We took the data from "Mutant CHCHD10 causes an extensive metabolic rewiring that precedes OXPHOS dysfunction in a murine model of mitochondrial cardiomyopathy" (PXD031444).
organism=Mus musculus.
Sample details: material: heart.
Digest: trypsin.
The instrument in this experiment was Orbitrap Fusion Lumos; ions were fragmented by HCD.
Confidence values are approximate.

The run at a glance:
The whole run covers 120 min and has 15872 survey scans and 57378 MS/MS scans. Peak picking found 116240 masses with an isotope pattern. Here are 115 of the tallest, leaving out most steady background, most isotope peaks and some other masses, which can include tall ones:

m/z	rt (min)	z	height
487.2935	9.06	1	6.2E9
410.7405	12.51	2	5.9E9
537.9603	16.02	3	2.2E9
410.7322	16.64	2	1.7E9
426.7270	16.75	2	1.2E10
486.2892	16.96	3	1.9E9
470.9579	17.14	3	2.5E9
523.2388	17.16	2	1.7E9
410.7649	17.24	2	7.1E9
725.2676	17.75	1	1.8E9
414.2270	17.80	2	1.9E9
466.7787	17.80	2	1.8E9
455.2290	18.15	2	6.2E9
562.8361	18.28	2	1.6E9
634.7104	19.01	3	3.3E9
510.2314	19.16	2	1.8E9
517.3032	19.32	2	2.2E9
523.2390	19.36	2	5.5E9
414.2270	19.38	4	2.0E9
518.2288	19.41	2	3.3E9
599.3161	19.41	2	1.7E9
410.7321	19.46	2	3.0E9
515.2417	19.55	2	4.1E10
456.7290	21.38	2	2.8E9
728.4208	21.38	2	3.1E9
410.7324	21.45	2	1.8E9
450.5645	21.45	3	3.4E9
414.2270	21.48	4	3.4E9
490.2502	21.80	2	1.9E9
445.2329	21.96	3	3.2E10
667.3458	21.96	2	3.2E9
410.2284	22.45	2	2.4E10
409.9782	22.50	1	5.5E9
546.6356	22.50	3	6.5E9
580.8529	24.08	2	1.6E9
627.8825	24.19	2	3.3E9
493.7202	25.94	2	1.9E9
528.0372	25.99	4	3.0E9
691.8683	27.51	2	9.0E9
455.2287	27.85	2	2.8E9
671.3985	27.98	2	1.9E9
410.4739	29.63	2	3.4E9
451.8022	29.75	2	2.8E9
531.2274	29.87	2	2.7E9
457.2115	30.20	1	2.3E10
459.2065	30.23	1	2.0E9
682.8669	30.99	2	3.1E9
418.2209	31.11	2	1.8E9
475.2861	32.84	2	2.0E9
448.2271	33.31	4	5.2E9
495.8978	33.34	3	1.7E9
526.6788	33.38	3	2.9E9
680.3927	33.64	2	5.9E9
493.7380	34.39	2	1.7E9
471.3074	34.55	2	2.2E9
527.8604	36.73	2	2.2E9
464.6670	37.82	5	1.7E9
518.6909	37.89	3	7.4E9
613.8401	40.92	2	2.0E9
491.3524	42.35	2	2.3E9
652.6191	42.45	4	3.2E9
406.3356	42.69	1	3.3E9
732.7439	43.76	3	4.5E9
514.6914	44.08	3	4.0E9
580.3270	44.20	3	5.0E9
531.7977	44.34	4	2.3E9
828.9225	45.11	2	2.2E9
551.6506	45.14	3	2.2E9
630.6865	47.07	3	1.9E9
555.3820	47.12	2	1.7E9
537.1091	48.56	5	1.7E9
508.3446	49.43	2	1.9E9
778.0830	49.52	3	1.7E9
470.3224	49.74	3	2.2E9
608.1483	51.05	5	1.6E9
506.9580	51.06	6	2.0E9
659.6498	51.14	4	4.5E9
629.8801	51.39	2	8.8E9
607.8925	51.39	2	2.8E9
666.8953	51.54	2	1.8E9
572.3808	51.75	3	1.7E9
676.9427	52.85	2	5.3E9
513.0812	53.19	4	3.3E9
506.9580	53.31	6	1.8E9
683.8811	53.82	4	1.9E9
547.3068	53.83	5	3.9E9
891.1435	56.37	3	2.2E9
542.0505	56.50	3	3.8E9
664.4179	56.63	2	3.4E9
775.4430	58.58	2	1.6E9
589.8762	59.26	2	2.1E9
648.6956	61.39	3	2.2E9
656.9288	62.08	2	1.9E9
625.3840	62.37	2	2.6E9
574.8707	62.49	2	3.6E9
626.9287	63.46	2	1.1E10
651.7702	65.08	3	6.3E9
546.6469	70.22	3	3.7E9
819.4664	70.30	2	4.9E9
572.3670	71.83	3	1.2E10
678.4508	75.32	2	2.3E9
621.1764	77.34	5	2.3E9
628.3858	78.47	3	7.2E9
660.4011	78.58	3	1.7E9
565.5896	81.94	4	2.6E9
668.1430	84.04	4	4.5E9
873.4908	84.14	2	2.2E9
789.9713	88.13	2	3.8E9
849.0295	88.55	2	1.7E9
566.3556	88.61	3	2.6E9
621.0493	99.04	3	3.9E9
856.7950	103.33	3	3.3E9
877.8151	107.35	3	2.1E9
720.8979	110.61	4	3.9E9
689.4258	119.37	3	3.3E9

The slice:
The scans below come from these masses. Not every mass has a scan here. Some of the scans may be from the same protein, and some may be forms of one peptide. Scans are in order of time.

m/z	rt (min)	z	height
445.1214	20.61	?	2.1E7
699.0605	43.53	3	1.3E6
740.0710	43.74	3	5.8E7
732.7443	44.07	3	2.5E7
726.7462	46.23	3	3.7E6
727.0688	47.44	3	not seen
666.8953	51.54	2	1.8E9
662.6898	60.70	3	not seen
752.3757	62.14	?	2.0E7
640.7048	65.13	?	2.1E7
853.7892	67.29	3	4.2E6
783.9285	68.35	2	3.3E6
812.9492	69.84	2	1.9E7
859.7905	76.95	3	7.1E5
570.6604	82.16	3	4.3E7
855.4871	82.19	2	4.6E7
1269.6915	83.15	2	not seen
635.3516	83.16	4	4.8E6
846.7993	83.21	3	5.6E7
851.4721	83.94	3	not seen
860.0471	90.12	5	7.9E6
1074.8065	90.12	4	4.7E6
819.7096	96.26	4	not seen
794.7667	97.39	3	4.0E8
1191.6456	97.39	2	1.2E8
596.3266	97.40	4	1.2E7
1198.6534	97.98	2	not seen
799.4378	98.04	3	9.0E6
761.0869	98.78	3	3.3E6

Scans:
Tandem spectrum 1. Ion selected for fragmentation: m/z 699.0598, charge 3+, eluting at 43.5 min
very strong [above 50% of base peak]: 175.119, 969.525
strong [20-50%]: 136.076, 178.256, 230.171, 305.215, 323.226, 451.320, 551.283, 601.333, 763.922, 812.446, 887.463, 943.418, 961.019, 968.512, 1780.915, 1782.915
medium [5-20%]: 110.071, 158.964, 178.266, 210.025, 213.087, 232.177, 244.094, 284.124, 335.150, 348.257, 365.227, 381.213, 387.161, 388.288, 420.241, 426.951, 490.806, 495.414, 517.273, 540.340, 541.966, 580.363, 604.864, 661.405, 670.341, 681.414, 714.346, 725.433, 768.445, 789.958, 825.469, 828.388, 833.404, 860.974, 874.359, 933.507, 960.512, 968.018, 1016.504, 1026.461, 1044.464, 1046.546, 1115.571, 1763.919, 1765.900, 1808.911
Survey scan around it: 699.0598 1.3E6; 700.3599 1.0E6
Proposed peptides:
* [TMTpro]-NEK[TMTpro]VELQELNDR 0.99
Fragment annotation: 175.119 is y1+ +R; 517.273 is y4+ +LND; 887.463 is y7+ +LQE; 1016.504 is y8+ +E; 1115.571 is y9+ +V; 490.806 is b3++ +[TMTpro]-NEK[TMTpro]; 540.340 is b4++ +V; 604.864 is b5++ +E; 661.405 is b6++ +L; 725.433 is b7++ +Q; 789.958 is b8++ +E; 387.161 is y3-NH3+; 305.215 is cleaved tag

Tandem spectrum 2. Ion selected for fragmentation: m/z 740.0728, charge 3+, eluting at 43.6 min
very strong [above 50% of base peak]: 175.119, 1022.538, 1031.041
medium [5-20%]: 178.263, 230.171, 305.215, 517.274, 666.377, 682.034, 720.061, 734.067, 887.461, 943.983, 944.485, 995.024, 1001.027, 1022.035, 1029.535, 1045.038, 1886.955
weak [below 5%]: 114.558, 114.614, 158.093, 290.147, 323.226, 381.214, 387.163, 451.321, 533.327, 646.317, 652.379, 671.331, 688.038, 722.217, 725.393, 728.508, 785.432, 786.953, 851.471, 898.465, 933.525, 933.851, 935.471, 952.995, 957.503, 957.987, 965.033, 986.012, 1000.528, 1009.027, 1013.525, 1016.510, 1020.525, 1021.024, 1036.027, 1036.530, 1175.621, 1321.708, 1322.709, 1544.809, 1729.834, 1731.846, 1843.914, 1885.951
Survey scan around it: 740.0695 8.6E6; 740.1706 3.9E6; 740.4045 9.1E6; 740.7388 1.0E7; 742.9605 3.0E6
Compared with scan 1, the neutral mass is about 123.04 Da heavier. The peaks in common include that scan's y1+, y4+, y7+ and y8+. Shifted by that mass, divided by the ion's charge: that scan's b5++ to 666.377 (b6++ here), b7++ to 786.953 (b8++ here), b8++ to 851.471 (b9++ here).
Proposed peptides:
* [TMTpro]-TNEK[TMTpro]VELQELNDR and a sodium ion in place of a proton (+21.982 Da), position not fixed by the fragments 0.90
Fragment annotation: 175.119 is y1+ +R; 290.147 is y2+ +D; 517.274 is y4+ +LN; 646.317 is y5+ +E; 887.461 is y7+ +LQ; 1016.510 is y8+ +E; 671.331 is b3+ +[TMTpro]-TNE[Cation:Na]; 666.377 is b6++ +K[TMTpro]VE; 786.953 is b8++ +LQ; 851.471 is b9++ +E; 965.033 is b11++ +LN; 1022.538 is b12++ +D; 158.093 is y1-NH3+; 387.163 is y3-NH3+; 898.465 is y12-NH3++; 734.067 is parent-H2O+++; 305.215 is cleaved tag

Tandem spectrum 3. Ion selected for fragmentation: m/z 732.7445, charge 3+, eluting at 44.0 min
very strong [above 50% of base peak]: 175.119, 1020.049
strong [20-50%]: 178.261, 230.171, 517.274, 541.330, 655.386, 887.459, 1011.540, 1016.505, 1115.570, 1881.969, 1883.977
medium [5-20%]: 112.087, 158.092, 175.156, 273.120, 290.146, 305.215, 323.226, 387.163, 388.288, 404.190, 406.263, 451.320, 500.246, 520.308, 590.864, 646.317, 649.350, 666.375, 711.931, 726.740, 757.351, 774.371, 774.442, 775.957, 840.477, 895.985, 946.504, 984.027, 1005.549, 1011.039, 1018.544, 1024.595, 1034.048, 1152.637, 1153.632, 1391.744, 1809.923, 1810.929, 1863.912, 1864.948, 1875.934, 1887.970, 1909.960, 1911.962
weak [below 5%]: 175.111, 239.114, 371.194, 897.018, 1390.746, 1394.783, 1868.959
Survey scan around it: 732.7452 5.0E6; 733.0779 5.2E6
Against scan 2, this peptide measures about 21.98 Da lighter. Shared peaks include scan 2's y1+, y2+, y4+, y5+, y7+ and y8+. Shifted by that mass, divided by the ion's charge: scan 2's b3+ to 649.350, b6++ to 655.386, b8++ to 775.957, b9++ to 840.477.
Proposed peptides:
* [TMTpro]-TNEK[TMTpro]VELQELNDR 0.99
Fragment annotation: 175.119 is y1+ +R; 290.146 is y2+ +D; 404.190 is y3+ +N; 517.274 is y4+ +L; 646.317 is y5+ +E; 774.371 is y6+ +Q; 887.459 is y7+ +L; 1016.505 is y8+ +E; 1115.570 is y9+ +V; 774.442 is y10++ +K[TMTpro]; 895.985 is y12++ +NE; 406.263 is b1+ +[TMTpro]-T; 520.308 is b2+ +N; 649.350 is b3+ +E; 541.330 is b4++ +K[TMTpro]; 590.864 is b5++ +V; 655.386 is b6++ +E; 711.931 is b7++ +L; 775.957 is b8++ +Q; 840.477 is b9++ +E; 897.018 is b10++ +L; 158.092 is y1-NH3+; 273.120 is y2-NH3+; 387.163 is y3-NH3+; 500.246 is y4-NH3+; 757.351 is y6-NH3+; 726.740 is parent-H2O+++; 371.194 is ELQ internal; 112.087 is immonium R-NH3; 305.215 is cleaved tag

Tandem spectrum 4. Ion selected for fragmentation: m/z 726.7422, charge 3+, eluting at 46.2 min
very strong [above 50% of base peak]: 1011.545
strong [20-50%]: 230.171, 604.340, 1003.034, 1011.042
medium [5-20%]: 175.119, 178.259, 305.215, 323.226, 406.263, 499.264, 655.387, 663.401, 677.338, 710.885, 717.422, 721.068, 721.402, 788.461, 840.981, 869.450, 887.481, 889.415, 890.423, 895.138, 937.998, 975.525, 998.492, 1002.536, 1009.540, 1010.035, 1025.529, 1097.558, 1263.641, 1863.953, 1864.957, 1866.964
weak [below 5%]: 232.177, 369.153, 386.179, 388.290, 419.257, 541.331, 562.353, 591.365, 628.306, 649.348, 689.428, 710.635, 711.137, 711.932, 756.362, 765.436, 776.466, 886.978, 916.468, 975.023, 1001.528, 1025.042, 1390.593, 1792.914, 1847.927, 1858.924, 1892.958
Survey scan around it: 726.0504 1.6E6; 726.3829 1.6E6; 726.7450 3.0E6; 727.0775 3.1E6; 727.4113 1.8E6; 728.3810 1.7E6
Compared with scan 3, the neutral mass is about 18.01 Da lighter. Shared peaks include scan 3's b1+, b3+, b4++, b6++, b7++ and y1+. Moved by the same mass: that scan's y3+ to 386.179, y4+ to 499.264, y5+ to 628.306, y6+ to 756.362, y7+ to 869.450.
Proposed peptides:
* [TMTpro]-TNEK[TMTpro]VELQELND[Dehydrated]R 0.90
Fragment annotation: 175.119 is y1+ +R; 386.179 is y3+ +ND[Dehydrated]; 499.264 is y4+ +L; 628.306 is y5+ +E; 756.362 is y6+ +Q; 869.450 is y7+ +L; 998.492 is y8+ +E; 1097.558 is y9+ +V; 765.436 is y10++ +K[TMTpro]; 886.978 is y12++ +NE; 406.263 is b1+ +[TMTpro]-T; 649.348 is b3+ +NE; 541.331 is b4++ +K[TMTpro]; 655.387 is b6++ +VE; 711.932 is b7++ +L; 369.153 is y3-NH3+; 721.068 is parent-NH3+++; 305.215 is cleaved tag; 721.402 is parent-NH3+++ isotope; 887.481 is y12++ isotope

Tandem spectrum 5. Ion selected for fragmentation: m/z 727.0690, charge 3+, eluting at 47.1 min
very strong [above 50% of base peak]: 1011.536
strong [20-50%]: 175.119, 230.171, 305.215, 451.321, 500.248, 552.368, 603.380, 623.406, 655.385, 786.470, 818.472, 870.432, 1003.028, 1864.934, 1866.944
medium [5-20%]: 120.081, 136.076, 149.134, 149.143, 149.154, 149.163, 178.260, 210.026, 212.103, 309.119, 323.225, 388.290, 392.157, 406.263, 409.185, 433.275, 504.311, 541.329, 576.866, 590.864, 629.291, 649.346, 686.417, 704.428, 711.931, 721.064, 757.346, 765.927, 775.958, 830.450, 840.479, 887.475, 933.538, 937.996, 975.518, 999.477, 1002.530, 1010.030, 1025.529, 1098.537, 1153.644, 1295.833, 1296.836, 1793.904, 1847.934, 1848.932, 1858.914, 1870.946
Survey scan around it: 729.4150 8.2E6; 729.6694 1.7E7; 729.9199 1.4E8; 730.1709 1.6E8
Against scan 3, this peptide measures about 17.03 Da lighter. The peaks in common include scan 3's b3+, b4++, b5++, b6++, b7++, b8++, b9++ and y1+. Shifted by that mass: scan 3's y4+ to 500.248, y5+ to 629.291, y6+ to 757.346, y7+ to 870.432, y8+ to 999.477.
Proposed peptides:
* [TMTpro]-TNEK[TMTpro]VELQELN[Ammonia-loss]DR 0.70
Fragment annotation: 175.119 is y1+ +R; 500.248 is y4+ +LN[Ammonia-loss]D; 629.291 is y5+ +E; 757.346 is y6+ +Q; 870.432 is y7+ +L; 999.477 is y8+ +E; 1098.537 is y9+ +V; 765.927 is y10++ +K[TMTpro]; 830.450 is y11++ +E; 887.475 is y12++ +N; 406.263 is b1+ +[TMTpro]-T; 649.346 is b3+ +NE; 541.329 is b4++ +K[TMTpro]; 590.864 is b5++ +V; 655.385 is b6++ +E; 711.931 is b7++ +L; 775.958 is b8++ +Q; 840.479 is b9++ +E; 721.064 is parent-H2O+++; 305.215 is cleaved tag

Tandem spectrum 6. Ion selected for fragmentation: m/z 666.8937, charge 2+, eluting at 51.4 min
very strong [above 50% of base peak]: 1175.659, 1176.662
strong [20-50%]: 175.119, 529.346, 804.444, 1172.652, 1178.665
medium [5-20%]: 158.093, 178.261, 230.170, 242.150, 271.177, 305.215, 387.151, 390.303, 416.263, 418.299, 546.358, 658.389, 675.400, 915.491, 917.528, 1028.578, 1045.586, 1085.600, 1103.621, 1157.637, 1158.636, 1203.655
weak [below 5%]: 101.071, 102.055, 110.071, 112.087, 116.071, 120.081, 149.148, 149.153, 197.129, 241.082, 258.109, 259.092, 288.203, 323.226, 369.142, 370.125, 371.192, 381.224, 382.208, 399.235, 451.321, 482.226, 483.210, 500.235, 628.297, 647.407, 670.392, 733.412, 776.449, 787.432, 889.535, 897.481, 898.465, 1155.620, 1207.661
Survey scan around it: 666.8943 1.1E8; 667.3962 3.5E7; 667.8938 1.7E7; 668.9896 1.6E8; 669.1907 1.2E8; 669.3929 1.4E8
Proposed peptides:
* [TMTpro]-LQEEIQLR 0.99
Fragment annotation: 175.119 is y1+ +R; 288.203 is y2+ +L; 416.263 is y3+ +Q; 529.346 is y4+ +I; 658.389 is y5+ +E; 787.432 is y6+ +E; 915.491 is y7+ +Q; 418.299 is b1+ +[TMTpro]-L; 546.358 is b2+ +Q; 675.400 is b3+ +E; 804.444 is b4+ +E; 917.528 is b5+ +I; 1045.586 is b6+ +Q; 158.093 is y1-NH3+; 271.177 is y2-NH3+; 399.235 is y3-NH3+; 897.481 is y7-H2O+; 898.465 is y7-NH3+; 390.303 is a1+; 647.407 is a3+; 776.449 is a4+; 889.535 is a5+; 369.142 is QEE-H2O internal; 371.192 is EIQ internal; 387.151 is QEE internal; 500.235 is QEEI internal; 101.071 is immonium Q; 102.055 is immonium E; 112.087 is immonium R-NH3; 305.215 is cleaved tag

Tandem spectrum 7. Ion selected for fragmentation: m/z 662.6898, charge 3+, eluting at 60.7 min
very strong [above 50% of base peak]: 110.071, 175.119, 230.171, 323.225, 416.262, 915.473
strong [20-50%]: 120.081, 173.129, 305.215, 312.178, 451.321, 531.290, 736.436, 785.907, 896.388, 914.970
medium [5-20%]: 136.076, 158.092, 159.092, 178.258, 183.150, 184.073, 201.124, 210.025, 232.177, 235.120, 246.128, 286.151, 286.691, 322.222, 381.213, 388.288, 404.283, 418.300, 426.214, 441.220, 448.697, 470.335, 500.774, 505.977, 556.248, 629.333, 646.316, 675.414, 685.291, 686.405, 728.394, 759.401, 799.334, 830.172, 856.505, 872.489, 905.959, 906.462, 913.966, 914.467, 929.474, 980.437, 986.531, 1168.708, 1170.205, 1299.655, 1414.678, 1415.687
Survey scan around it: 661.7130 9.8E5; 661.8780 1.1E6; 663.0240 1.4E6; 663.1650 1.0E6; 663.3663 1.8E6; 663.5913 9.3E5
Proposed peptides:
* [TMTpro]-VD[Dehydrated]VERDNLIDDLQR 0.55
* [TMTpro]-VDVE[Dehydrated]RDNLIDDLQR 0.25
* [TMTpro]-VDVERD[Dehydrated]NLIDDLQR 0.05
Positional isomers that this scan does not fully resolve.
Fragment annotation (first sequence): 175.119 is y1+ +R; 416.262 is y3+ +LQ; 531.290 is y4+ +D; 646.316 is y5+ +D; 759.401 is y6+ +I; 872.489 is y7+ +L; 986.531 is y8+ +N; 629.333 is y10++ +RD; 404.283 is b1+ +[TMTpro]-V; 500.774 is b6++; 728.394 is b10++; 785.907 is b11++ +D; 158.092 is y1-NH3+; 286.151 is y2-NH3+; 305.215 is cleaved tag

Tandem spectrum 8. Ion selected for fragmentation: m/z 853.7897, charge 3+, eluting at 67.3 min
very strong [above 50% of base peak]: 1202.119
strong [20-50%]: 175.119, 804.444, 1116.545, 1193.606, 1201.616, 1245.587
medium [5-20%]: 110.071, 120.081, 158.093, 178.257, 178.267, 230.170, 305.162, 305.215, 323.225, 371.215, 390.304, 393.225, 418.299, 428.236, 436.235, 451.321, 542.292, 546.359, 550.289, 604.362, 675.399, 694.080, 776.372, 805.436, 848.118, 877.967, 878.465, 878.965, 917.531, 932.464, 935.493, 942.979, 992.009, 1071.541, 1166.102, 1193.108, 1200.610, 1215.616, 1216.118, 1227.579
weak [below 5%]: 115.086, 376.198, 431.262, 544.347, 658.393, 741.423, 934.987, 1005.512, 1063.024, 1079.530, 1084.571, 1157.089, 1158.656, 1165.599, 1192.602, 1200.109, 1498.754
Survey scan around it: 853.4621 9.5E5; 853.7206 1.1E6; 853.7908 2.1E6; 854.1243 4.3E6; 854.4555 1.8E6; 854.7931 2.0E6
Compared with scan 6, the neutral mass is about 1226.57 Da heavier. The peaks in common include that scan's b1+, b2+, b3+, b4+, b5+ and y1+.
Proposed peptides:
* [TMTpro]-LQEEIQLREE[Dehydrated]AENNLAAFR 0.65
* [TMTpro]-LQEEIQLREEAE[Dehydrated]NNLAAFR 0.15
* [TMTpro]-LQEEIQLRE[Dehydrated]EAENNLAAFR 0.10
Positional isomers that this scan does not fully resolve.
Fragment annotation (first sequence): 175.119 is y1+ +R; 393.225 is y3+ +AF; 805.436 is y7+; 1005.512 is y9+ +AE; 1116.545 is y10+ +E[Dehydrated]; 1245.587 is y11+ +E; 878.465 is y15++; 942.979 is y16++ +E; 1071.541 is y18++ +QE; 418.299 is b1+ +[TMTpro]-L; 546.359 is b2+ +Q; 675.399 is b3+ +E; 804.444 is b4+ +E; 917.531 is b5+ +I; 877.967 is b12++; 934.987 is b13++ +N; 992.009 is b14++ +N; 158.093 is y1-NH3+; 305.162 is y2-NH3+; 376.198 is y3-NH3+; 1227.579 is y11-H2O+; 1063.024 is y18-NH3++; 390.304 is a1+; 848.118 is parent-NH3+++; 120.081 is immonium F; 305.215 is cleaved tag; 878.965 is y15++ isotope

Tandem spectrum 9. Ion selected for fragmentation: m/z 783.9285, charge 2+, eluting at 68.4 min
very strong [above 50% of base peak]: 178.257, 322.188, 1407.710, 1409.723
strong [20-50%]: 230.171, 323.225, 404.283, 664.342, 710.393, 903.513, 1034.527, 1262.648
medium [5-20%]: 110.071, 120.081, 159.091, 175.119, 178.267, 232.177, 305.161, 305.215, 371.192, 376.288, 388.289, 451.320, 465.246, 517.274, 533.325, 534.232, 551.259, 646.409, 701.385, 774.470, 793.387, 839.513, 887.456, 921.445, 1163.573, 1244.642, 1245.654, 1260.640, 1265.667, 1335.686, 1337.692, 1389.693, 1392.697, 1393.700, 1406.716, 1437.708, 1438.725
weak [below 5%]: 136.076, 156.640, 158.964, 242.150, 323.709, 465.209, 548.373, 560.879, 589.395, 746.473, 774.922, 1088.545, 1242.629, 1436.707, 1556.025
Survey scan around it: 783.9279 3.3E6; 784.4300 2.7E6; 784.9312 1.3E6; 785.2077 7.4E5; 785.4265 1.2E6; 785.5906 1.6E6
Proposed peptides:
* [TMTpro]-VELQELNDRF 0.99
Fragment annotation: 322.188 is y2+ +RF; 551.259 is y4+ +ND; 664.342 is y5+ +L; 793.387 is y6+ +E; 921.445 is y7+ +Q; 1034.527 is y8+ +L; 1163.573 is y9+ +E; 404.283 is b1+ +[TMTpro]-V; 533.325 is b2+ +E; 646.409 is b3+ +L; 774.470 is b4+ +Q; 903.513 is b5+ +E; 1245.654 is b8+ +LND; 701.385 is b9++ +R; 305.161 is y2-NH3+; 534.232 is y4-NH3+; 376.288 is a1+; 746.473 is a4+; 774.922 is parent-H2O++; 371.192 is ELQ internal; 120.081 is immonium F; 305.215 is cleaved tag

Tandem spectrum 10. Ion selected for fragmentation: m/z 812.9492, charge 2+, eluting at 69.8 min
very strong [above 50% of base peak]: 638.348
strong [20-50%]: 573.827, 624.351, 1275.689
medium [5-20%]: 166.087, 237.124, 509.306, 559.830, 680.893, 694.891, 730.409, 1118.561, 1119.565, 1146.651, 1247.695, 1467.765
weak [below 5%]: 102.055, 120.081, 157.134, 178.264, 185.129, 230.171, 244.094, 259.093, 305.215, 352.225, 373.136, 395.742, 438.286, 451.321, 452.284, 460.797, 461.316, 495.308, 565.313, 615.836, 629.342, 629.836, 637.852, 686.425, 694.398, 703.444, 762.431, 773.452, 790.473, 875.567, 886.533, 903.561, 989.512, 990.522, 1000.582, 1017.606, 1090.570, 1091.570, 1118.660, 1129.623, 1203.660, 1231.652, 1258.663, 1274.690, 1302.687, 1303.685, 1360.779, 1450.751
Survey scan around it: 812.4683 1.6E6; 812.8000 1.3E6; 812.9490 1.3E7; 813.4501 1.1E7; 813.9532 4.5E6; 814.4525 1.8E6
Proposed peptides:
* [TMTpro]-RIESLNEEIAF 0.99
Fragment annotation: 166.087 is y1+ +F; 237.124 is y2+ +A; 461.316 is b1+ +[TMTpro]-R; 703.444 is b3+ +IE; 790.473 is b4+ +S; 903.561 is b5+ +L; 452.284 is b5++; 1017.606 is b6+ +N; 509.306 is b6++; 1146.651 is b7+ +E; 573.827 is b7++; 1275.689 is b8+ +E; 638.348 is b8++; 694.891 is b9++ +I; 730.409 is b10++ +A; 773.452 is b4-NH3+; 886.533 is b5-NH3+; 1000.582 is b6-NH3+; 1129.623 is b7-NH3+; 565.313 is b7-NH3++; 1258.663 is b8-NH3+; 629.342 is b8-H2O++; 629.836 is b8-NH3++; 875.567 is a5+; 1247.695 is a8+; 157.134 is IA-CO internal; 185.129 is IA internal; 244.094 is NE internal; 259.093 is EE internal; 373.136 is NEE internal; 102.055 is immonium E; 120.081 is immonium F; 305.215 is cleaved tag

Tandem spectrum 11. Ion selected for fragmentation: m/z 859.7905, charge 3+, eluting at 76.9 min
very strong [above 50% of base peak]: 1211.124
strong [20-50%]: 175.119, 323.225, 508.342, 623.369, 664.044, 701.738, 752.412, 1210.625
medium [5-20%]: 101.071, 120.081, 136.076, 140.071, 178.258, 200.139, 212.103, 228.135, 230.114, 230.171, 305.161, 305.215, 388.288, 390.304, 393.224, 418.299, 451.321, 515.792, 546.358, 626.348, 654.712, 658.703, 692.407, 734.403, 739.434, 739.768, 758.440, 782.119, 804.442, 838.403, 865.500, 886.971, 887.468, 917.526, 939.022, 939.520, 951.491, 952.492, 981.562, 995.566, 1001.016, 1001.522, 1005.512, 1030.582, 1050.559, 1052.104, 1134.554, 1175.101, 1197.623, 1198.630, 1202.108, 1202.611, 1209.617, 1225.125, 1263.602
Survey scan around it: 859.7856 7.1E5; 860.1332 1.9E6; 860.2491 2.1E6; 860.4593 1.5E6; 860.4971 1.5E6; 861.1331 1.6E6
Relative to scan 6, the neutral mass is about 1244.58 Da heavier. Recurring here: scan 6's b1+, b2+, b4+, b5+ and y1+.
Proposed peptides:
* [TMTpro]-LQEEIQLREEAENNLAAFR 0.99
Fragment annotation: 175.119 is y1+ +R; 393.224 is y3+ +AF; 1005.512 is y9+; 1134.554 is y10+ +E; 1263.602 is y11+ +E; 887.468 is y15++; 418.299 is b1+ +[TMTpro]-L; 546.358 is b2+ +Q; 804.442 is b4+ +EE; 917.526 is b5+ +I; 886.971 is b12++; 1001.016 is b14++ +NN; 305.161 is y2-NH3+; 390.304 is a1+; 101.071 is immonium Q; 120.081 is immonium F; 305.215 is cleaved tag; 1001.522 is b14++ isotope

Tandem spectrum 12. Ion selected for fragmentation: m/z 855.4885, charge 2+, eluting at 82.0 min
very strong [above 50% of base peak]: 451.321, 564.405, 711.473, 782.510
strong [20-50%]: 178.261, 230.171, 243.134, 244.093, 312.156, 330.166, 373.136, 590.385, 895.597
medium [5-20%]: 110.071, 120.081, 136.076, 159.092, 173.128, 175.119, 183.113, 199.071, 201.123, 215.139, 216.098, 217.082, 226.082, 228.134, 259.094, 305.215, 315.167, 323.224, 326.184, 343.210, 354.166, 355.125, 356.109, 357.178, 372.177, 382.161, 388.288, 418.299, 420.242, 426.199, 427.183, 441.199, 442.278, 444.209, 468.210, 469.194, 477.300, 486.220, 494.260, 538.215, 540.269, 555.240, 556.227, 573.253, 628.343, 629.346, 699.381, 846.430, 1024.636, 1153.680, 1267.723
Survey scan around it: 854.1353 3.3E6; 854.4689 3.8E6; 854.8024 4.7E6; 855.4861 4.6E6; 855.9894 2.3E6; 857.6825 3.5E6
Proposed peptides:
* IESLNEEIAFLK[TMTpro] 0.99
Fragment annotation: 451.321 is y1+ +K[TMTpro]; 564.405 is y2+ +L; 711.473 is y3+ +F; 782.510 is y4+ +A; 895.597 is y5+ +I; 1024.636 is y6+ +E; 1153.680 is y7+ +E; 1267.723 is y8+ +N; 243.134 is b2+ +IE; 330.166 is b3+ +S; 312.156 is b3-H2O+; 540.269 is b5-NH3+; 215.139 is a2+; 173.128 is SL-CO internal; 183.113 is SL-H2O internal; 199.071 is ES-H2O internal; 201.123 is SL internal; 216.098 is NE-CO internal; 217.082 is ES internal; 226.082 is NE-H2O internal; 228.134 is LN internal; 244.093 is NE internal; 259.094 is EE internal; 315.167 is SLN internal; 354.166 is EEI-H2O internal; 355.125 is NEE-H2O internal; 357.178 is LNE internal; 372.177 is EEI internal; 373.136 is NEE internal; 444.209 is ESLN internal; 486.220 is LNEE internal; 120.081 is immonium F; 305.215 is cleaved tag

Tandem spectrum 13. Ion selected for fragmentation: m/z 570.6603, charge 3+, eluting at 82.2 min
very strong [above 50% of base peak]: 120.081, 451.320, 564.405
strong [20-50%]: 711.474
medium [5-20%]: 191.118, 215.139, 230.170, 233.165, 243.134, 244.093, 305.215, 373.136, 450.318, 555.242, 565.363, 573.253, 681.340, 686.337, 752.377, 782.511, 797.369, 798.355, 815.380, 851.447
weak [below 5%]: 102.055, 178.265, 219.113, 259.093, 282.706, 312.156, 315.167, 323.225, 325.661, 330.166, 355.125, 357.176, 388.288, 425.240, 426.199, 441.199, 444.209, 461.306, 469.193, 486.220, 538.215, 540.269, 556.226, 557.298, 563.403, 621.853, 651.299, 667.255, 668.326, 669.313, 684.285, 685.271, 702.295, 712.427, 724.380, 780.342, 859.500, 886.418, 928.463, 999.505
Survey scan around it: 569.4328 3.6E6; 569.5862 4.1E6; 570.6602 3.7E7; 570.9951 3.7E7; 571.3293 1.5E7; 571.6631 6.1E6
The same neutral mass as scan 12, in a different charge state and at about the same time. Recurring here: that scan's b2+, b3+, y1+, y2+, y3+ and y4+.
Proposed peptides:
* IESLNEEIAFLK[TMTpro] 0.99
Fragment annotation: 451.320 is y1+ +K[TMTpro]; 564.405 is y2+ +L; 282.706 is y2++; 711.474 is y3+ +F; 782.511 is y4+ +A; 243.134 is b2+ +IE; 330.166 is b3+ +S; 557.298 is b5+ +LN; 686.337 is b6+ +E; 815.380 is b7+ +E; 928.463 is b8+ +I; 999.505 is b9+ +A; 312.156 is b3-H2O+; 425.240 is b4-H2O+; 540.269 is b5-NH3+; 668.326 is b6-H2O+; 669.313 is b6-NH3+; 797.369 is b7-H2O+; 798.355 is b7-NH3+; 215.139 is a2+; 191.118 is AF-CO internal; 219.113 is AF internal; 244.093 is NE internal; 259.093 is EE internal; 315.167 is SLN internal; 355.125 is NEE-H2O internal; 357.176 is LNE internal; 373.136 is NEE internal; 444.209 is ESLN internal; 486.220 is LNEE internal; 102.055 is immonium E; 120.081 is immonium F; 305.215 is cleaved tag

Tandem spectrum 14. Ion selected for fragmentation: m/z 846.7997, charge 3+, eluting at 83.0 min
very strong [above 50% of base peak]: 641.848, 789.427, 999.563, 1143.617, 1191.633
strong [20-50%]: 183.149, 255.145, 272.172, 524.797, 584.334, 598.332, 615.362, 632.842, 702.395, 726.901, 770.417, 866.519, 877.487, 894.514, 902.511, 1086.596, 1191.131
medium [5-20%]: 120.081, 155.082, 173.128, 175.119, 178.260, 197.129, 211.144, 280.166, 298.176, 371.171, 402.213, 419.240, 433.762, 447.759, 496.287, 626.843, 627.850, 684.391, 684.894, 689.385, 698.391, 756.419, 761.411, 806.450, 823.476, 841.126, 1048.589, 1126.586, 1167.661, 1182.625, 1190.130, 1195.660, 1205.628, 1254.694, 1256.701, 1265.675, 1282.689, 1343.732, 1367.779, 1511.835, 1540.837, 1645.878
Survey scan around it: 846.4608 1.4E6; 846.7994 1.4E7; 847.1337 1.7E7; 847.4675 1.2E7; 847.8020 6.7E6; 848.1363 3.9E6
Proposed peptides:
* [TMTpro]-RTFGGAPGFSLGSPLSSPVFPR 0.99
Fragment annotation: 175.119 is y1+ +R; 272.172 is y2+ +P; 419.240 is y3+ +F; 615.362 is y5+ +PV; 702.395 is y6+ +S; 789.427 is y7+ +S; 902.511 is y8+ +L; 999.563 is y9+ +P; 1086.596 is y10+ +S; 1143.617 is y11+ +G; 1256.701 is y12+ +L; 1343.732 is y13+ +S; 823.476 is b5+; 894.514 is b6+ +A; 447.759 is b6++; 496.287 is b7++ +P; 1048.589 is b8+ +G; 524.797 is b8++; 1195.660 is b9+ +F; 598.332 is b9++; 1282.689 is b10+ +S; 641.848 is b10++; 698.391 is b11++ +L; 726.901 is b12++ +G; 770.417 is b13++ +S; 255.145 is y2-NH3+; 402.213 is y3-NH3+; 1126.586 is y11-NH3+; 806.450 is b5-NH3+; 877.487 is b6-NH3+; 632.842 is b10-H2O++; 689.385 is b11-H2O++; 761.411 is b13-H2O++; 866.519 is a6+; 1167.661 is a9+; 1254.694 is a10+; 841.126 is parent-NH3+++; 155.082 is PG internal; 183.149 is PL-CO internal; 197.129 is PV internal; 211.144 is PL internal; 280.166 is SPL-H2O internal; 298.176 is SPL internal; 120.081 is immonium F

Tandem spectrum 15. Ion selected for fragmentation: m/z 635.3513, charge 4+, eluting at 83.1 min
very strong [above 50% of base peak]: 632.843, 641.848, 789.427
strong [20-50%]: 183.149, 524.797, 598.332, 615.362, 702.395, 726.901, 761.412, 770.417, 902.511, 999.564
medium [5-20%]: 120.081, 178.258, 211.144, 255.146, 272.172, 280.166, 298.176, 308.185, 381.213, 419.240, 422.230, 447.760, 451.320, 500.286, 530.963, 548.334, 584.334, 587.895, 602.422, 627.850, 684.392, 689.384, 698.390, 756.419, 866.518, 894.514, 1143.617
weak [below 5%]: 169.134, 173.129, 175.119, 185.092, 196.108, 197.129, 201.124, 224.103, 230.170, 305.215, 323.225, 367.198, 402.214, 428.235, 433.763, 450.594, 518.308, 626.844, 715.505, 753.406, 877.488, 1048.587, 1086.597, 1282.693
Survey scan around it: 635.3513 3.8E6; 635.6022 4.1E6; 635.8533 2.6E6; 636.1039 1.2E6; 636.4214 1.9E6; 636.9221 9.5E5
Same neutral mass as scan 14, in a different charge state and at about the same time. Shared peaks include scan 14's y3+, y5+, y6+, y7+, y8+, y9+, y10+ and y11+.
Proposed peptides:
* [TMTpro]-RTFGGAPGFSLGSPLSSPVFPR 0.99
Fragment annotation: 175.119 is y1+ +R; 272.172 is y2+ +P; 419.240 is y3+ +F; 518.308 is y4+ +V; 615.362 is y5+ +P; 308.185 is y5++; 702.395 is y6+ +S; 789.427 is y7+ +S; 902.511 is y8+ +L; 999.564 is y9+ +P; 500.286 is y9++; 1086.597 is y10+ +S; 1143.617 is y11+ +G; 894.514 is b6+; 447.760 is b6++; 1048.587 is b8+ +PG; 524.797 is b8++; 598.332 is b9++ +F; 1282.693 is b10+ +S; 641.848 is b10++; 698.390 is b11++ +L; 726.901 is b12++ +G; 770.417 is b13++ +S; 255.146 is y2-NH3+; 402.214 is y3-NH3+; 877.488 is b6-NH3+; 632.843 is b10-H2O++; 689.384 is b11-H2O++; 761.412 is b13-H2O++; 866.518 is a6+; 169.134 is PV-CO internal; 173.129 is SL-CO internal; 183.149 is PL-CO internal; 185.092 is SP internal; 197.129 is PV internal; 201.124 is SL internal; 211.144 is PL internal; 280.166 is SPL-H2O internal; 298.176 is SPL internal; 120.081 is immonium F; 305.215 is cleaved tag

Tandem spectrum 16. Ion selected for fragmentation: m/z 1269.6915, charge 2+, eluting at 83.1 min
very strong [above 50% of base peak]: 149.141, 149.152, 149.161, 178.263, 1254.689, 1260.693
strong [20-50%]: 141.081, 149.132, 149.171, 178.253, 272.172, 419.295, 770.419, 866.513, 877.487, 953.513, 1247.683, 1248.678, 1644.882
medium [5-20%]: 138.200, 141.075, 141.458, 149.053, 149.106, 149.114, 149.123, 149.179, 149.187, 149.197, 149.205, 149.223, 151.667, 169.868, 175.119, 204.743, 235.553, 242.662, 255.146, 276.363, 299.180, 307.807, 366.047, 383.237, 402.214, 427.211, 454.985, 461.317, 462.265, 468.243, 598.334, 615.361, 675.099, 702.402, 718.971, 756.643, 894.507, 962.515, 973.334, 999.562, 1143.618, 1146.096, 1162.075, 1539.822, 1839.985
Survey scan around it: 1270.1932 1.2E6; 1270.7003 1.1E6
The same neutral mass as scan 15, at another charge and at about the same time. The peaks in common include scan 15's b6+, b13++, y1+, y2+, y5+, y6+, y9+ and y11+.
Proposed peptides:
* [TMTpro]-RTFGGAPGFSLGSPLSSPVFPR 0.90
Fragment annotation: 175.119 is y1+ +R; 272.172 is y2+ +P; 615.361 is y5+ +PVF; 702.402 is y6+ +S; 999.562 is y9+ +PLS; 1143.618 is y11+ +GS; 1644.882 is y16+; 461.317 is b1+ +[TMTpro]-R; 894.507 is b6+; 1539.822 is b13+; 770.419 is b13++; 962.515 is b17++; 255.146 is y2-NH3+; 402.214 is y3-NH3+; 598.334 is y5-NH3+; 877.487 is b6-NH3+; 953.513 is b17-H2O++; 866.513 is a6+; 1260.693 is parent-H2O++

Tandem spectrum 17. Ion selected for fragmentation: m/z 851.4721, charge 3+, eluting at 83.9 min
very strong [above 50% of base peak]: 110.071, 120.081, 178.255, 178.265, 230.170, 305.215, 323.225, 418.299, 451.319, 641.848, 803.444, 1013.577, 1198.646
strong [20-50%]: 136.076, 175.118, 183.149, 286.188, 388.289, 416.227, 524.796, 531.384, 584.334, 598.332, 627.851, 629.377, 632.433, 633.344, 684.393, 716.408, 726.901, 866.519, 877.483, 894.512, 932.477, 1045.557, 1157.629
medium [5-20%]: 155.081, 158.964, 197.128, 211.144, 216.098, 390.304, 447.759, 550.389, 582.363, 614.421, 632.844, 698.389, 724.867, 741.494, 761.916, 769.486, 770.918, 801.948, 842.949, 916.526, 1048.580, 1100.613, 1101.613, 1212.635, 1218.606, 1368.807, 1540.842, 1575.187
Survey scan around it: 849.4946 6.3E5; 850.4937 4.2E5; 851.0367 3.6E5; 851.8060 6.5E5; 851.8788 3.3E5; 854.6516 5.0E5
Compared with scan 14, the neutral mass is about 14.02 Da heavier. Recurring here: that scan's b6+, b6++, b8+, b8++, b9++, b10++, b11++ and b12++. Shifted by that mass: scan 14's y2+ to 286.188, y5+ to 629.377, y6+ to 716.408, y7+ to 803.444, y8+ to 916.526.
Proposed peptides:
* [TMTpro]-RTFGGAPGFSLGSPLSSPVFPR[Methyl] 0.65
Fragment annotation: 286.188 is y2+ +PR[Methyl]; 629.377 is y5+ +PVF; 716.408 is y6+ +S; 803.444 is y7+ +S; 916.526 is y8+ +L; 1013.577 is y9+ +P; 1100.613 is y10+ +S; 1157.629 is y11+ +G; 894.512 is b6+; 447.759 is b6++; 1048.580 is b8+ +PG; 524.796 is b8++; 598.332 is b9++ +F; 641.848 is b10++ +S; 698.389 is b11++ +L; 726.901 is b12++ +G; 416.227 is y3-NH3+; 877.483 is b6-NH3+; 632.844 is b10-H2O++; 866.519 is a6+; 120.081 is immonium F; 305.215 is cleaved tag; 633.344 is b10-H2O++ isotope; 1101.613 is y10+ isotope

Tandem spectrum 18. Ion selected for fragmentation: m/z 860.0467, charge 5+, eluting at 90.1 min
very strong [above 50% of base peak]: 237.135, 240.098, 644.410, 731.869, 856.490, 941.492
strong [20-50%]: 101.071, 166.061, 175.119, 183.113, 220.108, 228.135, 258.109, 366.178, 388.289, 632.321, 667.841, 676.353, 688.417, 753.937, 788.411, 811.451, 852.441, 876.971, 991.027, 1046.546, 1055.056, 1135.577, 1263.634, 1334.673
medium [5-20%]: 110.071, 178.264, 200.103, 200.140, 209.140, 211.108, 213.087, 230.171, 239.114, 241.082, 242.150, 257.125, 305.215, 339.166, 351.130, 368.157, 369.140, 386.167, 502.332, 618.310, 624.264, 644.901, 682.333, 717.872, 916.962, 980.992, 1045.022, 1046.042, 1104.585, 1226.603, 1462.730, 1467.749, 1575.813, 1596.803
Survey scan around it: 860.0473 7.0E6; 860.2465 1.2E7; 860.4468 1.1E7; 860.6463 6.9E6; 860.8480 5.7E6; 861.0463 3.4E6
Proposed peptides:
* VHEEEIRELQAQLQEQQVQVEMDMSK[TMTpro]PDLTAALR 0.99
Fragment annotation: 175.119 is y1+ +R; 644.410 is y6+; 856.490 is y8+ +PD; 644.901 is y9++ +K[TMTpro]; 688.417 is y10++ +S; 753.937 is y11++ +M; 811.451 is y12++ +D; 876.971 is y13++ +M; 941.492 is y14++ +E; 991.027 is y15++ +V; 1055.056 is y16++ +Q; 1104.585 is y17++ +V; 237.135 is b2+ +VH; 366.178 is b3+ +E; 624.264 is b5+ +EE; 1135.577 is b9+; 1263.634 is b10+ +Q; 632.321 is b10++; 1334.673 is b11+ +A; 667.841 is b11++; 1462.730 is b12+ +Q; 731.869 is b12++; 1575.813 is b13+ +L; 788.411 is b13++; 852.441 is b14++ +Q; 916.962 is b15++ +E; 980.992 is b16++ +Q; 1045.022 is b17++ +Q; 1046.042 is y16-H2O++; 1046.546 is y16-NH3++; 209.140 is a2+; 200.103 is QA internal; 200.140 is QV-CO internal; 213.087 is PD internal; 228.135 is QV internal; 240.098 is QE-H2O internal; 242.150 is LQ internal; 257.125 is QQ internal; 258.109 is QE internal; 368.157 is QEQ-H2O internal; 386.167 is QEQ internal; 101.071 is immonium Q; 110.071 is immonium H; 305.215 is cleaved tag

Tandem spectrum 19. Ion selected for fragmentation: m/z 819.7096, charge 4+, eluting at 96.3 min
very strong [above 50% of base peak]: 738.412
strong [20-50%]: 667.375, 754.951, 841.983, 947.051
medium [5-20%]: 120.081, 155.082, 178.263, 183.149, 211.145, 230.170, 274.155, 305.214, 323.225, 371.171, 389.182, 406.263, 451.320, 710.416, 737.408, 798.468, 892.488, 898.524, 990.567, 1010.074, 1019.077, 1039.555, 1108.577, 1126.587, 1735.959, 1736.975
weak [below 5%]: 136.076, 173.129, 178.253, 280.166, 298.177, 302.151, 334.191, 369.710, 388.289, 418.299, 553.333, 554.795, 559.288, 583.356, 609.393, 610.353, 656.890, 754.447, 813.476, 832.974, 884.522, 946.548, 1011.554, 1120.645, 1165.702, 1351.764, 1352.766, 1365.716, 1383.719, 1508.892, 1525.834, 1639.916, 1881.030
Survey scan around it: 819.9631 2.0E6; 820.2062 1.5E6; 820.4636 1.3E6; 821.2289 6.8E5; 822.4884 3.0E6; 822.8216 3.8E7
Proposed peptides:
* [TMTpro]-TFGGAPGFSLGSPLSSPVFPR[Dimethyl]AGFGTK[TMTpro] 0.85
Fragment annotation: 451.320 is y1+ +K[TMTpro]; 609.393 is y3+ +GT; 813.476 is y5+ +GF; 884.522 is y6+ +A; 1165.702 is y8+ +PR[Dimethyl]; 583.356 is y8++; 656.890 is y9++ +F; 1508.892 is y11+ +PV; 754.951 is y11++; 798.468 is y12++ +S; 841.983 is y13++ +S; 898.524 is y14++ +L; 947.051 is y15++ +P; 990.567 is y16++ +S; 1019.077 is y17++ +G; 406.263 is b1+ +[TMTpro]-T; 553.333 is b2+ +F; 610.353 is b3+ +G; 667.375 is b4+ +G; 738.412 is b5+ +A; 892.488 is b7+ +PG; 1039.555 is b8+ +F; 1126.587 is b9+ +S; 1383.719 is b12+ +LGS; 832.974 is y13-H2O++; 1010.074 is y17-H2O++; 1108.577 is b9-H2O+; 1365.716 is b12-H2O+; 710.416 is a5+; 1011.554 is a8+; 155.082 is PG internal; 183.149 is PL-CO internal; 211.145 is PL internal; 280.166 is SPL-H2O internal; 298.177 is SPL internal; 302.151 is PGF internal; 389.182 is PGFS internal; 559.288 is PGFSLG internal; 120.081 is immonium F; 305.214 is cleaved tag

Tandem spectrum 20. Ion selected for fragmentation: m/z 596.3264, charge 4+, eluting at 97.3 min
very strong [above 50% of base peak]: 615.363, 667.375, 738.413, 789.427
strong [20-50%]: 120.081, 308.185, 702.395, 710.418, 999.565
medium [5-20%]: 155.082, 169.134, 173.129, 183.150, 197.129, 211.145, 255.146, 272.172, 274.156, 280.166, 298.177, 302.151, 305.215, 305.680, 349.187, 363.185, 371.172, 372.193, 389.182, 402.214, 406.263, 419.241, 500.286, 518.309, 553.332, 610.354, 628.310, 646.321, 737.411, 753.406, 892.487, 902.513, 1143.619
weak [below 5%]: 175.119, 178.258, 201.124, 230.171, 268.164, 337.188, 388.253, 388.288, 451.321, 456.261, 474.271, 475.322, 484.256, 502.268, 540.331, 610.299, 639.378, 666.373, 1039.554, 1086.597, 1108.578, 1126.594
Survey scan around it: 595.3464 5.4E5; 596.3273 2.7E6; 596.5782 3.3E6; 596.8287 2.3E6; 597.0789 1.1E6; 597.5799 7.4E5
Relative to scan 16, the neutral mass is about 156.09 Da lighter. Shared peaks include that scan's y1+, y2+, y5+, y6+, y9+ and y11+. Shifted by that mass: that scan's b6+ to 738.413 (b5+ here).
Proposed peptides:
* [TMTpro]-TFGGAPGFSLGSPLSSPVFPR 0.99
Fragment annotation: 175.119 is y1+ +R; 272.172 is y2+ +P; 419.241 is y3+ +F; 518.309 is y4+ +V; 615.363 is y5+ +P; 308.185 is y5++; 702.395 is y6+ +S; 789.427 is y7+ +S; 902.513 is y8+ +L; 999.565 is y9+ +P; 500.286 is y9++; 1086.597 is y10+ +S; 1143.619 is y11+ +G; 406.263 is b1+ +[TMTpro]-T; 553.332 is b2+ +F; 610.354 is b3+ +G; 667.375 is b4+ +G; 738.413 is b5+ +A; 892.487 is b7+ +PG; 1039.554 is b8+ +F; 1126.594 is b9+ +S; 255.146 is y2-NH3+; 402.214 is y3-NH3+; 1108.578 is b9-H2O+; 639.378 is a4+; 710.418 is a5+; 155.082 is PG internal; 169.134 is PV-CO internal; 173.129 is SL-CO internal; 183.150 is PL-CO internal; 197.129 is PV internal; 201.124 is SL internal; 211.145 is PL internal; 280.166 is SPL-H2O internal; 298.177 is SPL internal; 302.151 is PGF internal; 389.182 is PGFS internal; 502.268 is PGFSL internal; 120.081 is immonium F; 305.215 is cleaved tag

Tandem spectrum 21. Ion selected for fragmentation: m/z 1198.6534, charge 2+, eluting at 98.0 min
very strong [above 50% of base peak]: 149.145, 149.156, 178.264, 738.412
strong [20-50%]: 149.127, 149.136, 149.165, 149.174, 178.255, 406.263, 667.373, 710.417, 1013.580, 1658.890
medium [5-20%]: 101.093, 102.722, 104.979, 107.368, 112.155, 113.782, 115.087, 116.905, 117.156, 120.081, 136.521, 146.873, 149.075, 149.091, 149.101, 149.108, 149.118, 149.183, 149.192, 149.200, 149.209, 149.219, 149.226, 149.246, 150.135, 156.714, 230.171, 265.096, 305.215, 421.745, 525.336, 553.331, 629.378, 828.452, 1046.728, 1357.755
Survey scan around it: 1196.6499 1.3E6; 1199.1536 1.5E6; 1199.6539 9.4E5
Proposed peptides:
* [TMTpro]-TFGGAPGFSLGSPLSSPVFPR[Methyl] 0.35
Fragment annotation: 629.378 is y5+; 1013.580 is y9+; 1357.755 is y13+; 1658.890 is y16+ +PGF; 406.263 is b1+ +[TMTpro]-T; 553.331 is b2+ +F; 667.373 is b4+ +GG; 738.412 is b5+ +A; 525.336 is a2+; 710.417 is a5+; 120.081 is immonium F; 305.215 is cleaved tag

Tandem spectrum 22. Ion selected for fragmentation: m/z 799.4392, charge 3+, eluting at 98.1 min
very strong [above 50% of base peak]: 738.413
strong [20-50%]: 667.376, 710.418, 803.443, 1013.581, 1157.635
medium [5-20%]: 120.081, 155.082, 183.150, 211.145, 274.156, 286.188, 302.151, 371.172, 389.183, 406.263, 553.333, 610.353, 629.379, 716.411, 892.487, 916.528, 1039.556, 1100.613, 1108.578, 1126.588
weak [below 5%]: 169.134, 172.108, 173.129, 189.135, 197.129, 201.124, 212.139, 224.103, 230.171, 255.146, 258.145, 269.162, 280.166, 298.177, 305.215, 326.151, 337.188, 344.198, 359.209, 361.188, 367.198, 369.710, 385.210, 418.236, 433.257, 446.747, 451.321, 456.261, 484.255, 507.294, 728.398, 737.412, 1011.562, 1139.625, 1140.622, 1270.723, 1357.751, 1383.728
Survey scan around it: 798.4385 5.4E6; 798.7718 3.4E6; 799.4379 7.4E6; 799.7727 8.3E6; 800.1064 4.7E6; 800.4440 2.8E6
Against scan 20, the neutral mass is about 14.02 Da heavier. Shared peaks include scan 20's b1+, b2+, b3+, b4+, b5+, b7+, b8+ and b9+. Shifted by that mass: scan 20's y1+ to 189.135, y2+ to 286.188, y3+ to 433.257, y5+ to 629.379, y6+ to 716.411.
Proposed peptides:
* [TMTpro]-TFGGAPGFSLGSPLSSPVFPR[Methyl] 0.90
Fragment annotation: 189.135 is y1+ +R[Methyl]; 286.188 is y2+ +P; 433.257 is y3+ +F; 629.379 is y5+ +PV; 716.411 is y6+ +S; 803.443 is y7+ +S; 916.528 is y8+ +L; 1013.581 is y9+ +P; 507.294 is y9++; 1100.613 is y10+ +S; 1157.635 is y11+ +G; 1270.723 is y12+ +L; 1357.751 is y13+ +S; 406.263 is b1+ +[TMTpro]-T; 553.333 is b2+ +F; 610.353 is b3+ +G; 667.376 is b4+ +G; 738.413 is b5+ +A; 892.487 is b7+ +PG; 1039.556 is b8+ +F; 1126.588 is b9+ +S; 1383.728 is b12+ +LGS; 172.108 is y1-NH3+; 269.162 is y2-NH3+; 1139.625 is y11-H2O+; 1108.578 is b9-H2O+; 710.418 is a5+; 1011.562 is a8+; 155.082 is PG internal; 169.134 is PV-CO internal; 173.129 is SL-CO internal; 183.150 is PL-CO internal; 197.129 is PV internal; 201.124 is SL internal; 211.145 is PL internal; 258.145 is SLG internal; 280.166 is SPL-H2O internal; 298.177 is SPL internal; 302.151 is PGF internal; 344.198 is PVF internal; 385.210 is SPLS internal; 389.183 is PGFS internal; 120.081 is immonium F; 305.215 is cleaved tag; 1140.622 is y11-H2O+ isotope

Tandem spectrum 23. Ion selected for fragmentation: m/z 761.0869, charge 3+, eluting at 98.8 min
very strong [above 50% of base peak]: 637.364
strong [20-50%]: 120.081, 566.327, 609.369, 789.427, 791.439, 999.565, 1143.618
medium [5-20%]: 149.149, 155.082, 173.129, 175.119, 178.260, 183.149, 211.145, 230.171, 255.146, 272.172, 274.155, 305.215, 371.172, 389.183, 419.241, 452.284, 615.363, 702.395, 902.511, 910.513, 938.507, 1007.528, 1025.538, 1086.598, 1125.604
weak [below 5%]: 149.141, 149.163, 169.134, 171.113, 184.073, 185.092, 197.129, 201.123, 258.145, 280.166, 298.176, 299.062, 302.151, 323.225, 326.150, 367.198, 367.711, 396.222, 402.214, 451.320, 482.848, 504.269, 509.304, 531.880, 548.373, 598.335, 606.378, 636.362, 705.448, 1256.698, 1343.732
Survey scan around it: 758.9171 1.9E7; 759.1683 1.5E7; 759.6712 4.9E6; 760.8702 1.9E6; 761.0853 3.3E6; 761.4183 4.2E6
Against scan 20, the neutral mass is about 101.04 Da lighter. Recurring here: that scan's y3+, y5+, y6+, y7+, y8+, y9+, y10+ and y11+. Moved by the same mass: that scan's b2+ to 452.284 (b1+ here), b3+ to 509.304 (b2+ here), b4+ to 566.327 (b3+ here), b5+ to 637.364 (b4+ here), b7+ to 791.439 (b6+ here).
Proposed peptides:
* [TMTpro]-FGGAPGFSLGSPLSSPVFPR 0.99
Fragment annotation: 175.119 is y1+ +R; 272.172 is y2+ +P; 419.241 is y3+ +F; 615.363 is y5+ +PV; 702.395 is y6+ +S; 789.427 is y7+ +S; 902.511 is y8+ +L; 999.565 is y9+ +P; 1086.598 is y10+ +S; 1143.618 is y11+ +G; 1256.698 is y12+ +L; 1343.732 is y13+ +S; 452.284 is b1+ +[TMTpro]-F; 509.304 is b2+ +G; 566.327 is b3+ +G; 637.364 is b4+ +A; 791.439 is b6+ +PG; 938.507 is b7+ +F; 1025.538 is b8+ +S; 255.146 is y2-NH3+; 402.214 is y3-NH3+; 598.335 is y5-NH3+; 1125.604 is y11-H2O+; 1007.528 is b8-H2O+; 609.369 is a4+; 910.513 is a7+; 155.082 is PG internal; 169.134 is PV-CO internal; 171.113 is LG internal; 173.129 is SL-CO internal; 183.149 is PL-CO internal; 185.092 is SP internal; 197.129 is PV internal; 201.123 is SL internal; 211.145 is PL internal; 258.145 is SLG internal; 280.166 is SPL-H2O internal; 298.176 is SPL internal; 302.151 is PGF internal; 389.183 is PGFS internal; 120.081 is immonium F; 305.215 is cleaved tag

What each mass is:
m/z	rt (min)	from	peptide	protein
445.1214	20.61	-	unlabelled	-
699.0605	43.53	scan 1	[TMTpro]-NEK[TMTpro]VELQELNDR	Des (or a close relative)
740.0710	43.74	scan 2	[TMTpro]-TNEK[TMTpro]VELQELNDR + a sodium ion in place of a proton (+21.982 Da) (site open)	Des (or a close relative)
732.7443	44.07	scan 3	[TMTpro]-TNEK[TMTpro]VELQELNDR	Des (or a close relative)
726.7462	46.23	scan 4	[TMTpro]-TNEK[TMTpro]VELQELND[Dehydrated]R	Des (or a close relative)
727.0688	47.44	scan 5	[TMTpro]-TNEK[TMTpro]VELQELN[Ammonia-loss]DR (uncertain)	Des (or a close relative), if the peptide is right
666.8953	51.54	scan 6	[TMTpro]-LQEEIQLR	Des
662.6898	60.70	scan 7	[TMTpro]-VD[Dehydrated]VERDNLIDDLQR (site uncertain)	Des
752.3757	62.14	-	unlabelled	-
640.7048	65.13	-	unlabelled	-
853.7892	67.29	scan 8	[TMTpro]-LQEEIQLREE[Dehydrated]AENNLAAFR (site uncertain)	Des
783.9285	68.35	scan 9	[TMTpro]-VELQELNDRF	Des (or a close relative)
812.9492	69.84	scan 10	[TMTpro]-RIESLNEEIAF	Des
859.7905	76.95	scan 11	[TMTpro]-LQEEIQLREEAENNLAAFR	Des
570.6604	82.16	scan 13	IESLNEEIAFLK[TMTpro]	Des
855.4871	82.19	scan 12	IESLNEEIAFLK[TMTpro]	Des
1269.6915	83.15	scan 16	[TMTpro]-RTFGGAPGFSLGSPLSSPVFPR	Des
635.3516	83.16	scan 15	[TMTpro]-RTFGGAPGFSLGSPLSSPVFPR	Des
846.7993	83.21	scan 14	[TMTpro]-RTFGGAPGFSLGSPLSSPVFPR	Des
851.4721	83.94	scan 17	[TMTpro]-RTFGGAPGFSLGSPLSSPVFPR[Methyl] (uncertain)	Des, if the peptide is right
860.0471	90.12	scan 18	VHEEEIRELQAQLQEQQVQVEMDMSK[TMTpro]PDLTAALR	Des
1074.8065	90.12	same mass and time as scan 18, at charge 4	VHEEEIRELQAQLQEQQVQVEMDMSK[TMTpro]PDLTAALR	Des
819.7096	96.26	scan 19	[TMTpro]-TFGGAPGFSLGSPLSSPVFPR[Dimethyl]AGFGTK[TMTpro]	Des
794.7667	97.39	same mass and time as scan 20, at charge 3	[TMTpro]-TFGGAPGFSLGSPLSSPVFPR	Des
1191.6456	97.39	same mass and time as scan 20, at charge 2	[TMTpro]-TFGGAPGFSLGSPLSSPVFPR	Des
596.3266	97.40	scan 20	[TMTpro]-TFGGAPGFSLGSPLSSPVFPR	Des
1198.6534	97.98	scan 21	[TMTpro]-TFGGAPGFSLGSPLSSPVFPR[Methyl] (only a guess)	Des, if the peptide is right
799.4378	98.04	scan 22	[TMTpro]-TFGGAPGFSLGSPLSSPVFPR[Methyl]	Des
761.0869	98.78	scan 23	[TMTpro]-FGGAPGFSLGSPLSSPVFPR	Des

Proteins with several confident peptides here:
- Scans 1, 2, 3, 4, 6, 7, 8, 9, 10, 11, 12, 13, 14, 15, 16, 18, 19, 20, 22 and 23: 13 peptides of Desmin (Des, P31001). These scans cover residues 16-43, 105-118, 175-188, 193-211, 227-239 and 241-274 of its 469 residues. 3 of the peptides could also come from a close relative. Scans 5, 17 and 21 may belong here too.